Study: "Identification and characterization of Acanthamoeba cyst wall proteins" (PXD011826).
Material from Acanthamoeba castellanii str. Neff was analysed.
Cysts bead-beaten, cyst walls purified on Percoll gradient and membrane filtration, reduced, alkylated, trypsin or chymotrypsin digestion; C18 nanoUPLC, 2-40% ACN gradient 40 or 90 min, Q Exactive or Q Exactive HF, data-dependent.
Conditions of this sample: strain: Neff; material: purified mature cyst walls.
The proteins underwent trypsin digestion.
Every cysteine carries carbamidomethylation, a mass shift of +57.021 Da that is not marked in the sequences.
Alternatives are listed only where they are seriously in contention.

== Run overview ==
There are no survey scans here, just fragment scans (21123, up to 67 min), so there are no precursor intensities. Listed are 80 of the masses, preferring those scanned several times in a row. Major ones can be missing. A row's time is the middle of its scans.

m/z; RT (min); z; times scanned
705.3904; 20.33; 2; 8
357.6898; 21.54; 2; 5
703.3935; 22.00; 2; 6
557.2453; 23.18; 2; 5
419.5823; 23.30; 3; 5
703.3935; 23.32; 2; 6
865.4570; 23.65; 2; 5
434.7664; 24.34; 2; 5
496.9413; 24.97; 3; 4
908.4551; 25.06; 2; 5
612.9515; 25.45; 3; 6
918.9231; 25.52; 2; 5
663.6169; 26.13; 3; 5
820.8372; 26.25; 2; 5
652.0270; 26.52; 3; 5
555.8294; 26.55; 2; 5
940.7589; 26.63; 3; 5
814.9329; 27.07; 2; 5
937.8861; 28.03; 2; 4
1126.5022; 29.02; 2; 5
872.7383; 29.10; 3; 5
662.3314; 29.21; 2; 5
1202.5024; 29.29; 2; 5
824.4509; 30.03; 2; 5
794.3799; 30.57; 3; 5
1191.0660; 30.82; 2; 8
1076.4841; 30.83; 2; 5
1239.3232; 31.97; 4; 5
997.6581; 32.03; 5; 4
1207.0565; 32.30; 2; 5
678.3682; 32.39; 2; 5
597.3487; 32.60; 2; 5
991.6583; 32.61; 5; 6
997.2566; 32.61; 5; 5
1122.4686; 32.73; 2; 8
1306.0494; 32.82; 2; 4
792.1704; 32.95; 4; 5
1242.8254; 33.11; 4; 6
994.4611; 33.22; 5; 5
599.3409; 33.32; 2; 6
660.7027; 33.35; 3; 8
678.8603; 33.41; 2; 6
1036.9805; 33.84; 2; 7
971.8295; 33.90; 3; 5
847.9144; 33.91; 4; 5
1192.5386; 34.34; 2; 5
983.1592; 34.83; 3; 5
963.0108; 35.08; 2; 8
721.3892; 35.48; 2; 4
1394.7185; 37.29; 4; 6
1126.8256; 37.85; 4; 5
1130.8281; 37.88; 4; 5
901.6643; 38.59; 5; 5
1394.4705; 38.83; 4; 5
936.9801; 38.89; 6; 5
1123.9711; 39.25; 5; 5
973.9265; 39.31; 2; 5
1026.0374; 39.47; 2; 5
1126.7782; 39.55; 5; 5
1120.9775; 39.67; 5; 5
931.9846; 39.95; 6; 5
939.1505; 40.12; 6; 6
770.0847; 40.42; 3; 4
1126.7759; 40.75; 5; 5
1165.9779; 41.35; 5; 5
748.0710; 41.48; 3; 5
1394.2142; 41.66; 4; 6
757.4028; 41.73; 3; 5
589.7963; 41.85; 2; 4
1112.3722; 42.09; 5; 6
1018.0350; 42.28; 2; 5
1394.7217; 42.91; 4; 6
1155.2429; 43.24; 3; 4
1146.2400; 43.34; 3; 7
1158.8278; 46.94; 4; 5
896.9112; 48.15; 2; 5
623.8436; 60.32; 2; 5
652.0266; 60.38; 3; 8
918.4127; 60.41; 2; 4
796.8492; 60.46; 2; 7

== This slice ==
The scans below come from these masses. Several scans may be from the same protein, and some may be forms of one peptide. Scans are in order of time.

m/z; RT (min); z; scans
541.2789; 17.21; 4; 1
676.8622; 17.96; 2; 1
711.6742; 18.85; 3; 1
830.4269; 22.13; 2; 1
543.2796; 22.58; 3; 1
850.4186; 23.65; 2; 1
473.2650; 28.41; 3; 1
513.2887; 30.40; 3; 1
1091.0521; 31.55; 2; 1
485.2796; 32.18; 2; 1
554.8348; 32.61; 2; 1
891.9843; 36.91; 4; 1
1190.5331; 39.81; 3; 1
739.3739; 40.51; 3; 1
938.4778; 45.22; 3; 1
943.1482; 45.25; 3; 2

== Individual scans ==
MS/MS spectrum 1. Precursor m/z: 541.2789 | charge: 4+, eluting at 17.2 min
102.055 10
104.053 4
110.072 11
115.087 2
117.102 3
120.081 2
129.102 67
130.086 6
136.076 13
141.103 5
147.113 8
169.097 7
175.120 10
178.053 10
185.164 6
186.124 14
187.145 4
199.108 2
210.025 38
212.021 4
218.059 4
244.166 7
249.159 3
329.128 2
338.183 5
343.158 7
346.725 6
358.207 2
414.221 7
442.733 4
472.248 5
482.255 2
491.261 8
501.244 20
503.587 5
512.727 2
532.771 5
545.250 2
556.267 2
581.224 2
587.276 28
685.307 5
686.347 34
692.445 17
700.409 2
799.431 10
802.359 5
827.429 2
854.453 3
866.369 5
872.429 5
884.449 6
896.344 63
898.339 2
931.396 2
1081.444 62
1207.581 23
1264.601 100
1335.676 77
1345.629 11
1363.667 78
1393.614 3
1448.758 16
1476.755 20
ID: RVNPPNREEDGVLVDNNPK - near certain, 99%
Ion assignments:
| m/z | ion |
|---|---|
| 102.055 | Imm-E |
| 129.102 | y1-18 |
| 130.086 | y1-17 |
| 147.113 | y1 |
| 244.166 | y2 |
| 358.207 | y3 |
| 472.248 | y4 |
| 482.255 | b8^2 |
| 587.276 | y5 |
| 686.347 | y6 |
| 799.431 | y7 |
| 1207.581 | b10 |
| 1264.601 | b11 |
| 1335.676 | a12 |
| 1363.667 | b12 |
| 1448.758 | a13 |
| 1476.755 | b13 |

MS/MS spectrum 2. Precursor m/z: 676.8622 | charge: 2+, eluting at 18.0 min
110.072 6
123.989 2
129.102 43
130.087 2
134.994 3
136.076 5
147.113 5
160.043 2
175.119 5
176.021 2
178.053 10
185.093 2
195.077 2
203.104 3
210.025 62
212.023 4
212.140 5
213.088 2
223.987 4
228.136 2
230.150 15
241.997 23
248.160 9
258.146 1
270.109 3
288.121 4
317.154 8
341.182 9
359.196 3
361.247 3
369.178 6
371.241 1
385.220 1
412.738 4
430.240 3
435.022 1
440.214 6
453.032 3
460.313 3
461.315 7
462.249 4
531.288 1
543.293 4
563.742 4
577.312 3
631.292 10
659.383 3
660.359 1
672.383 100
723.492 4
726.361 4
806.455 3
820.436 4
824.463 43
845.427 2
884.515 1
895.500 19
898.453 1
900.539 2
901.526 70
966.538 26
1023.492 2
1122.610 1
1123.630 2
ID: ETGVAAPALTGHTK - near certain, 99%
Ion assignments:
| m/z | ion |
|---|---|
| 110.072 | Imm-H |
| 129.102 | y1-18 |
| 130.087 | y1-17 |
| 147.113 | y1 |
| 203.104 | a2 |
| 213.088 | b2-18 |
| 228.136 | int GVA |
| 230.150 | y2-18 |
| 248.160 | y2 |
| 258.146 | int TGV |
| 270.109 | b3-18 |
| 288.121 | b3 |
| 369.178 | b4-18 |
| 385.220 | y3 |
| 412.738 | y8^2 |
| 440.214 | b5-18 |
| 543.293 | y5 |
| 577.312 | int PALTGH |
| 806.455 | y8-18 |
| 824.463 | y8 |
| 895.500 | y9 |
| 966.538 | y10 |

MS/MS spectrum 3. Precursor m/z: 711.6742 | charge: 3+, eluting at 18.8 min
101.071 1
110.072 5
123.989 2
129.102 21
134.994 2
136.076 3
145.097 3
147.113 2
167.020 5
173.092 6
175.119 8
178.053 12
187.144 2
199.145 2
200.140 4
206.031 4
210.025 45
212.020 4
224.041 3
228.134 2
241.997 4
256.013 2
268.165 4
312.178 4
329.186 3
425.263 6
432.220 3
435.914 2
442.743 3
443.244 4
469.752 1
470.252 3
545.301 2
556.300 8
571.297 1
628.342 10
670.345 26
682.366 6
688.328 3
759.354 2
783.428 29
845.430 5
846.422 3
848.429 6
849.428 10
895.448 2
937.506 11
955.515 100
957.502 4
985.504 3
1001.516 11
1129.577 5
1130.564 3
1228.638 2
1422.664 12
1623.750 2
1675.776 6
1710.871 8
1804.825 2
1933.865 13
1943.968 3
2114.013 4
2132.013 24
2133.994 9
ID: AKEESACEVQGVYHIQER - near certain, 99%
Ion assignments:
| m/z | ion |
|---|---|
| 101.071 | Imm-Q |
| 110.072 | Imm-H |
| 136.076 | Imm-Y |
| 175.119 | y1 |
| 200.140 | b2 |
| 329.186 | b3 |
| 432.220 | y3 |
| 545.301 | y4 |
| 670.345 | y11-18^2 |
| 682.366 | y5 |
| 759.354 | y12^2 |
| 845.430 | y6 |
| 1001.516 | y8 |
| 1129.577 | y9 |
| 1228.638 | y10 |
| 1675.776 | y14 |
| 1804.825 | y15 |
| 1933.865 | y16 |

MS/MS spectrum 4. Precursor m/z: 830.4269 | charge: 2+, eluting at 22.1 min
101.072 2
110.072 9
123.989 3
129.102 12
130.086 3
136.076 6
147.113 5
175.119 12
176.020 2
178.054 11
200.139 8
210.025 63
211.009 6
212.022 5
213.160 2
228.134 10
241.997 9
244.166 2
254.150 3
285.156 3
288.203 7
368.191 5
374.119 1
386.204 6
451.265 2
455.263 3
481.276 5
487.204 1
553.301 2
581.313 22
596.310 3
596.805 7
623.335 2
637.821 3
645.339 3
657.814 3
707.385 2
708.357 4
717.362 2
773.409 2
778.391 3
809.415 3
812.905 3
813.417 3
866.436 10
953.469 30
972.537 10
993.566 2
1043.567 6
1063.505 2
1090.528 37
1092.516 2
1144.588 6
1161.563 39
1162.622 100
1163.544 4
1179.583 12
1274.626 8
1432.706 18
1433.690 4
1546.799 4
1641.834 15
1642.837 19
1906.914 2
ID: NLGTIAHSGTQEYLR - near certain, 99%
Ion assignments:
| m/z | ion |
|---|---|
| 101.072 | Imm-Q |
| 110.072 | Imm-H |
| 136.076 | Imm-Y |
| 175.119 | y1 |
| 200.139 | a2 |
| 228.134 | b2 |
| 285.156 | b3 |
| 288.203 | y2 |
| 368.191 | b4-18 |
| 386.204 | b4 |
| 451.265 | y3 |
| 481.276 | b5-18 |
| 553.301 | b6-17 |
| 637.821 | y11^2 |
| 707.385 | b7 |
| 708.357 | y5 |
| 773.409 | y14^2 |
| 809.415 | y6 |
| 866.436 | y7 |
| 953.469 | y8 |
| 1063.505 | b11-17 |
| 1090.528 | y9 |
| 1161.563 | y10 |
| 1432.706 | y13 |

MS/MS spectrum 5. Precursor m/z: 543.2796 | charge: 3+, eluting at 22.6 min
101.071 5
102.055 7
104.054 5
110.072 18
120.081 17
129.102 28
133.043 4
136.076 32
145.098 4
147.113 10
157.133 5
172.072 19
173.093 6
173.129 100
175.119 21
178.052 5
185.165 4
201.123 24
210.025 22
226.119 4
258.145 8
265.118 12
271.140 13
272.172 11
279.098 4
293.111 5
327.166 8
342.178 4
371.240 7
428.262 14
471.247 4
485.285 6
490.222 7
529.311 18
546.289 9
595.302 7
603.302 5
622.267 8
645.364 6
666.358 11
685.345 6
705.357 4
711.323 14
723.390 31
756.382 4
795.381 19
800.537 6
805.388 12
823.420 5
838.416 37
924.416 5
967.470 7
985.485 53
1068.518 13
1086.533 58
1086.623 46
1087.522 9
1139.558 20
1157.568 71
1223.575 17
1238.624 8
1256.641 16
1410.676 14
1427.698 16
ID: SLGNVATFDGHTGPVR - near certain, 99%
Ion assignments:
| m/z | ion |
|---|---|
| 110.072 | Imm-H |
| 120.081 | Imm-F |
| 145.098 | int AT-28 |
| 172.072 | int GN |
| 173.093 | int AT |
| 173.129 | a2 |
| 175.119 | y1 |
| 201.123 | b2 |
| 258.145 | b3 |
| 271.140 | int GNV |
| 342.178 | int GNVA |
| 371.240 | y3 |
| 428.262 | y4 |
| 529.311 | y5 |
| 723.390 | y7 |
| 838.416 | y8 |
| 967.470 | y9-18 |
| 985.485 | y9 |
| 1068.518 | y10-18 |
| 1086.533 | y10 |
| 1139.558 | y11-18 |
| 1157.568 | y11 |
| 1238.624 | y12-18 |
| 1256.641 | y12 |
| 1410.676 | y14-17 |
| 1427.698 | y14 |

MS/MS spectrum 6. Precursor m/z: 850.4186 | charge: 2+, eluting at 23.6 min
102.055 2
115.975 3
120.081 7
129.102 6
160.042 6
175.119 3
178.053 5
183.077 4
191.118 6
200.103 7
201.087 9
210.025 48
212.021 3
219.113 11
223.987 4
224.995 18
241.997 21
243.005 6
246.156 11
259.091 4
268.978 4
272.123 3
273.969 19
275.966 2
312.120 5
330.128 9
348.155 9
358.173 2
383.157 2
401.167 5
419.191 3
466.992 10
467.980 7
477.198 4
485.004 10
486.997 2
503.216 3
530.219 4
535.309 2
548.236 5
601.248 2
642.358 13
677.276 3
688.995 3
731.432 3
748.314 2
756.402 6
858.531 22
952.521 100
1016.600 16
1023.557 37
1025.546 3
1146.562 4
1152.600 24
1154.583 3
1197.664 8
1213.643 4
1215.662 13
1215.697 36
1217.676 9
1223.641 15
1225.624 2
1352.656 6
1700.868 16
ID: FAEEAEAPVNPALDAR - near certain, 99%
Ion assignments:
| m/z | ion |
|---|---|
| 102.055 | Imm-E |
| 120.081 | Imm-F |
| 175.119 | y1 |
| 183.077 | int AE-18 |
| 191.118 | a2 |
| 201.087 | int AE |
| 219.113 | b2 |
| 246.156 | y2 |
| 259.091 | int EE |
| 272.123 | int AEA |
| 312.120 | int AEE-18 |
| 330.128 | int AEE |
| 348.155 | b3 |
| 401.167 | int AEEA |
| 477.198 | b4 |
| 548.236 | b5 |
| 642.358 | y6 |
| 677.276 | b6 |
| 748.314 | b7 |
| 756.402 | y7 |
| 952.521 | y9 |
| 1023.557 | y10 |
| 1152.600 | y11 |
| 1223.641 | y12 |

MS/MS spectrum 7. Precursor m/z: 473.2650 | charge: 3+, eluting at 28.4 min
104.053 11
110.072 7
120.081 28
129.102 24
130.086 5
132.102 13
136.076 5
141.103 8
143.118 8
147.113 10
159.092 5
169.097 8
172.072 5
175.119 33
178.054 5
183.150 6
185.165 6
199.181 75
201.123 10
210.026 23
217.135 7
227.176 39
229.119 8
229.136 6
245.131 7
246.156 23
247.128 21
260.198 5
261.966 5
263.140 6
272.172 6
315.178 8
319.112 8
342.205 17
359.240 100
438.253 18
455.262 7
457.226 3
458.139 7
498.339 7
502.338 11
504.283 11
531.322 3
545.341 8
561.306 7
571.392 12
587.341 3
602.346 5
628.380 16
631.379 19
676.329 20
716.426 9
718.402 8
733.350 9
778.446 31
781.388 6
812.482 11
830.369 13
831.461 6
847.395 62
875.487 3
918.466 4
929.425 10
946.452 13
ID: KFDLGDGNVLLAR - near certain, 99%
Ion assignments:
| m/z | ion |
|---|---|
| 120.081 | Imm-F |
| 175.119 | y1 |
| 246.156 | y2 |
| 359.240 | y3 |
| 504.283 | b4 |
| 561.306 | b5 |
| 571.392 | y5 |
| 676.329 | b6 |
| 733.350 | b7 |
| 830.369 | b8-17 |
| 847.395 | b8 |

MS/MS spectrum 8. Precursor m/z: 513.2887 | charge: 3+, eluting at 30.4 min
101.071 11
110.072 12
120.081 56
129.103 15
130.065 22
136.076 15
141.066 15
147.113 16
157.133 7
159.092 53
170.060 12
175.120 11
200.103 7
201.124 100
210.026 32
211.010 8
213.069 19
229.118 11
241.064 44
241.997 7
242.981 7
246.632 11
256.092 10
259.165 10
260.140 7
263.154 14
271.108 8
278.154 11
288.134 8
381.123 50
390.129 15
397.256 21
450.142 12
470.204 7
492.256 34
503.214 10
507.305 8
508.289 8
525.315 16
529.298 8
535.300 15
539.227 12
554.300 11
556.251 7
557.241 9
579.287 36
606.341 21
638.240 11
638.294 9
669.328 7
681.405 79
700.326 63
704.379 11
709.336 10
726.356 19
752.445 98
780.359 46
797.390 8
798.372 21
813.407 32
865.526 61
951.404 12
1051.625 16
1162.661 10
ID: WTAQSVLAGVQHLK - near certain, 99%
Ion assignments:
| m/z | ion |
|---|---|
| 101.071 | Imm-Q |
| 110.072 | Imm-H |
| 129.103 | y1-18 |
| 147.113 | y1 |
| 159.092 | Imm-W |
| 260.140 | a2 |
| 288.134 | b2 |
| 397.256 | y3 |
| 470.204 | b4-17 |
| 507.305 | y4-18 |
| 508.289 | y4-17 |
| 525.315 | y4 |
| 556.251 | b5-18 |
| 557.241 | b5-17 |
| 681.405 | y6 |
| 752.445 | y7 |
| 865.526 | y8 |
| 1051.625 | y10 |
| 1162.661 | y11-17 |

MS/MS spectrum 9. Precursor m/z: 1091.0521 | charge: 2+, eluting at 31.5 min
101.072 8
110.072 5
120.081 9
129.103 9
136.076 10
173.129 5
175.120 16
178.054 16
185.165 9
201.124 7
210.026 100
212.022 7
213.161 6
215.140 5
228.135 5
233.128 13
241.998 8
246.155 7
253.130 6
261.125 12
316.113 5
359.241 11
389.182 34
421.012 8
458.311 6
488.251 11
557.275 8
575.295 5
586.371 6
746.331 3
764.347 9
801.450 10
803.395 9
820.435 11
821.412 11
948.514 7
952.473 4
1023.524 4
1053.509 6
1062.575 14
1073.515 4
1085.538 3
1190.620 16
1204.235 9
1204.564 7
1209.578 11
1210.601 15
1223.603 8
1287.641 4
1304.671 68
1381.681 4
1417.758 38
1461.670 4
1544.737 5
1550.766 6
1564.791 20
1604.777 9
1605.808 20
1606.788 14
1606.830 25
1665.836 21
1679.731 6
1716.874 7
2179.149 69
ID: LSDEATFINQNFSQQVLAR - near certain, 99%
Ion assignments:
| m/z | ion |
|---|---|
| 101.072 | Imm-Q |
| 120.081 | Imm-F |
| 173.129 | a2 |
| 175.120 | y1 |
| 201.124 | b2 |
| 246.155 | y2 |
| 316.113 | int DEA |
| 359.241 | y3 |
| 458.311 | y4 |
| 586.371 | y5 |
| 746.331 | b7-18 |
| 764.347 | b7 |
| 801.450 | y7 |
| 948.514 | y8 |
| 1062.575 | y9 |
| 1190.620 | y10 |
| 1287.641 | y11-17 |
| 1304.671 | y11 |
| 1417.758 | y12 |

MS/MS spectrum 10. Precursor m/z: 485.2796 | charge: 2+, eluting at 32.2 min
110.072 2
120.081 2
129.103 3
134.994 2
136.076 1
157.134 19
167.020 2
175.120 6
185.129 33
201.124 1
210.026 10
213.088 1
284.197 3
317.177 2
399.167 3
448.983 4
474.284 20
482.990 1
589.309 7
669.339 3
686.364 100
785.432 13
ID: ALVPDWLR - near certain, 99%
Ion assignments:
| m/z | ion |
|---|---|
| 157.134 | a2 |
| 175.120 | y1 |
| 185.129 | b2 |
| 213.088 | int PD |
| 284.197 | b3 |
| 399.167 | int PDW |
| 474.284 | y3 |
| 589.309 | y4 |
| 669.339 | y5-17 |
| 686.364 | y5 |
| 785.432 | y6 |

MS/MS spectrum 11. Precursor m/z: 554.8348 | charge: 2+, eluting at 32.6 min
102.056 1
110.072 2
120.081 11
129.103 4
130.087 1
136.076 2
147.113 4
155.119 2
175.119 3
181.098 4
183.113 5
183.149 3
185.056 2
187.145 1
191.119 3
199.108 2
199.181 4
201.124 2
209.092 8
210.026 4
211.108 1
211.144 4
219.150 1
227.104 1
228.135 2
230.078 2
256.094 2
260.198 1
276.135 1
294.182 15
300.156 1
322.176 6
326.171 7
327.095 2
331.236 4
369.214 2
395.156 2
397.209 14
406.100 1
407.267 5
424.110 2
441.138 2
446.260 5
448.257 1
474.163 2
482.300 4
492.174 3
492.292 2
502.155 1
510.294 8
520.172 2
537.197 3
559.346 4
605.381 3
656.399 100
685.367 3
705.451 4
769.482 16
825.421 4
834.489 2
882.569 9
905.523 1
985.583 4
ID: EPILPLDALK - near certain, 99%
Ion assignments:
| m/z | ion |
|---|---|
| 102.056 | a1 |
| 129.103 | y1-18 |
| 130.087 | y1-17 |
| 147.113 | y1 |
| 183.149 | int PI-28 |
| 199.108 | a2 |
| 209.092 | b2-18 |
| 211.144 | int PI |
| 227.104 | b2 |
| 260.198 | y2 |
| 300.156 | int LDA |
| 322.176 | b3-18 |
| 326.171 | int PLD |
| 331.236 | y3 |
| 397.209 | int PLDA |
| 446.260 | y4 |
| 510.294 | int PLDAL |
| 559.346 | y5 |
| 656.399 | y6 |
| 769.482 | y7 |
| 882.569 | y8 |

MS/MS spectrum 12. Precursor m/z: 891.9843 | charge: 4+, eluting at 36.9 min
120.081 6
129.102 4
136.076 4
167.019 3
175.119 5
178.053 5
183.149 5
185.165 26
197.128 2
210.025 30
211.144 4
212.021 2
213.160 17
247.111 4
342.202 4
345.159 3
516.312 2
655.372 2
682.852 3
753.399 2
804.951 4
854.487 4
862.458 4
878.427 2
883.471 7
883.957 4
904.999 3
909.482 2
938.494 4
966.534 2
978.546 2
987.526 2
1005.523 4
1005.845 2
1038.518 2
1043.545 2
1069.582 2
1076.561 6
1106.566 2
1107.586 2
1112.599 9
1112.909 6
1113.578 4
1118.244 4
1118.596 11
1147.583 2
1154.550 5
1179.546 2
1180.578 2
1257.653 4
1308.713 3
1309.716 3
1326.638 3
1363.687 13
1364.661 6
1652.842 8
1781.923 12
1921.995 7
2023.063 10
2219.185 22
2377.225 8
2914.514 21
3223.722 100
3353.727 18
ID: LVEPLVTLADHSAPVTGVLFGQHAHLLASTSLDR - very likely, 90%
Ion assignments:
| m/z | ion |
|---|---|
| 120.081 | Imm-F |
| 175.119 | y1 |
| 183.149 | int PL-28 |
| 185.165 | a2 |
| 197.128 | int PV |
| 211.144 | int PL |
| 213.160 | b2 |
| 342.202 | b3 |
| 753.399 | y14^2 |
| 862.458 | y8 |
| 883.471 | y16^2 |
| 938.494 | y27^3 |
| 1112.599 | y10 |
| 1118.244 | y32^3 |
| 1257.653 | y24^2 |
| 1652.842 | y15 |
| 1921.995 | y18 |
| 2023.063 | y19 |
| 2219.185 | y21 |
| 2377.225 | y23 |
| 2914.514 | y28 |
| 3223.722 | y31 |

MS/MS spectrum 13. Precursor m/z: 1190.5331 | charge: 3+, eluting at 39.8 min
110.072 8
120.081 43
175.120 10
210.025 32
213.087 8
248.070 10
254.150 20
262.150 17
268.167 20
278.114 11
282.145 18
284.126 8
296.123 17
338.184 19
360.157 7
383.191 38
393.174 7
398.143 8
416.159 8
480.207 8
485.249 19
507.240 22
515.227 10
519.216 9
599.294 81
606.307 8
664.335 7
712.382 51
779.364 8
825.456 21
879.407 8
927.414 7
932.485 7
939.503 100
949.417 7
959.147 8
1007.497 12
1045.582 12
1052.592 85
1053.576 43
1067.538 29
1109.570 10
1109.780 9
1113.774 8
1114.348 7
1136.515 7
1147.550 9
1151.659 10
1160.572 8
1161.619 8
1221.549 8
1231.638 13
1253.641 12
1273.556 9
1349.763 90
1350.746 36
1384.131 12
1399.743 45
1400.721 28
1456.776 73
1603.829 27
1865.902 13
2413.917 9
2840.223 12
ID: none found

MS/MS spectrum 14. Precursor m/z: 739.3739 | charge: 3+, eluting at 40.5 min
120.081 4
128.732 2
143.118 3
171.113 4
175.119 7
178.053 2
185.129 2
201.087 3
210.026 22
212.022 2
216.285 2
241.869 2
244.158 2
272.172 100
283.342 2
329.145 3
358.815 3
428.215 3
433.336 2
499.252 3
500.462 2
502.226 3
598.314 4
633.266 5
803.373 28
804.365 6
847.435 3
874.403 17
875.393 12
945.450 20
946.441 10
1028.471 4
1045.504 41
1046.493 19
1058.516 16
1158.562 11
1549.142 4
ID: AVAEQVFDNALIAAGLMDDPR - near certain, 99%
Ion assignments:
| m/z | ion |
|---|---|
| 120.081 | Imm-F |
| 143.118 | a2 |
| 171.113 | b2 |
| 175.119 | y1 |
| 185.129 | int AL |
| 201.087 | int AE |
| 272.172 | y2 |
| 329.145 | int AEQ |
| 428.215 | int VAEQ |
| 499.252 | b5 |
| 502.226 | y4 |
| 598.314 | b6 |
| 633.266 | y5 |
| 803.373 | y7 |
| 874.403 | y8 |
| 945.450 | y9 |
| 1028.471 | b10-17 |
| 1045.504 | b10 |

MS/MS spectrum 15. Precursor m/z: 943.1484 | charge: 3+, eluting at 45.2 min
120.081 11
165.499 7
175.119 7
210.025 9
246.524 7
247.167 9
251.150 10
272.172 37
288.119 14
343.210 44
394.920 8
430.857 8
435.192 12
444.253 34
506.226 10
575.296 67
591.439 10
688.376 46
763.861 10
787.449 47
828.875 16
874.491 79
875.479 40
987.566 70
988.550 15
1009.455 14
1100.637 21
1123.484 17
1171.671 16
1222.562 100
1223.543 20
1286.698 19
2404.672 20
ID: no reliable match

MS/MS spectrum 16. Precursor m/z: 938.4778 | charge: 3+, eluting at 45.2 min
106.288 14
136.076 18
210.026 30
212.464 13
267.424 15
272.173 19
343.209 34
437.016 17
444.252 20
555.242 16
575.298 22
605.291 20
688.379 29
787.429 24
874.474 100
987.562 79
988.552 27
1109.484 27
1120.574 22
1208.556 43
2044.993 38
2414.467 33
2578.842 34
ID: LHADDVASDANVFATDAILSVLMTAPR - very likely, 90%
Ion assignments:
| m/z | ion |
|---|---|
| 272.173 | y2 |
| 343.209 | y3 |
| 444.252 | y4 |
| 555.242 | b11^2 |
| 575.298 | y5 |
| 688.379 | y6 |
| 874.474 | y8 |
| 987.562 | y9 |
| 1109.484 | b11 |
| 1208.556 | b12 |

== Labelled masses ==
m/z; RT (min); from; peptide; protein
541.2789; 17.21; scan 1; RVNPPNREEDGVLVDNNPK; Eukaryotic translation initiation factor 3 subunit D (L8HC00)
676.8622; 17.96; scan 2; ETGVAAPALTGHTK; Pre-mRNA-processing factor 19 (L8HHY0)
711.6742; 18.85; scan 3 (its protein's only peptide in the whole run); AKEESACEVQGVYHIQER; SHSP domain-containing protein (L8GZ14) (rests on one peptide)
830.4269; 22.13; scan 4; NLGTIAHSGTQEYLR; TNF receptor-associated protein 1, putative (L8H601)
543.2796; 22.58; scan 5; SLGNVATFDGHTGPVR; Pre-mRNA-processing factor 19 (L8HHY0)
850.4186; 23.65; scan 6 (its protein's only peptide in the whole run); FAEEAEAPVNPALDAR; Nuclear segregation protein (L8H9E9) (rests on one peptide)
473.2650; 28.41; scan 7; KFDLGDGNVLLAR; Eukaryotic translation initiation factor 3 subunit D (L8HC00)
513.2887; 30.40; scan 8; WTAQSVLAGVQHLK; Eukaryotic translation initiation factor 3 subunit D (L8HC00)
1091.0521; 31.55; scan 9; LSDEATFINQNFSQQVLAR; Eukaryotic translation initiation factor 3 subunit D (L8HC00)
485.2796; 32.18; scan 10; ALVPDWLR; TNF receptor-associated protein 1, putative (L8H601)
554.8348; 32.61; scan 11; EPILPLDALK; Villin headpiece domain containing protein (L8HBE7)
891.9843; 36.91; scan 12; LVEPLVTLADHSAPVTGVLFGQHAHLLASTSLDR; Pre-mRNA-processing factor 19 (L8HHY0)
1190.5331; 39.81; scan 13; no label; -
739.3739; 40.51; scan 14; AVAEQVFDNALIAAGLMDDPR; TNF receptor-associated protein 1, putative (L8H601)
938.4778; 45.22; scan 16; LHADDVASDANVFATDAILSVLMTAPR; Eukaryotic translation initiation factor 3 subunit D (L8HC00)
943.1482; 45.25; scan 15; no label; -

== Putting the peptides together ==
- Scans 1, 7, 8, 9 and 16: 5 peptides of Eukaryotic translation initiation factor 3 subunit D (ACA1_360900, L8HC00). These scans cover residues 244-270, 281-299, 337-355, 386-398 and 457-470 of its 575 residues.
- Scans 2, 5 and 12: 3 peptides of Pre-mRNA-processing factor 19 (ACA1_289060, L8HHY0). These scans cover residues 256-269, 392-407 and 476-509 of its 518 residues.
- Scans 4, 10 and 14: 3 peptides of TNF receptor-associated protein 1, putative (ACA1_053660, L8H601). These scans cover residues 163-177, 367-374 and 665-685 of its 733 residues.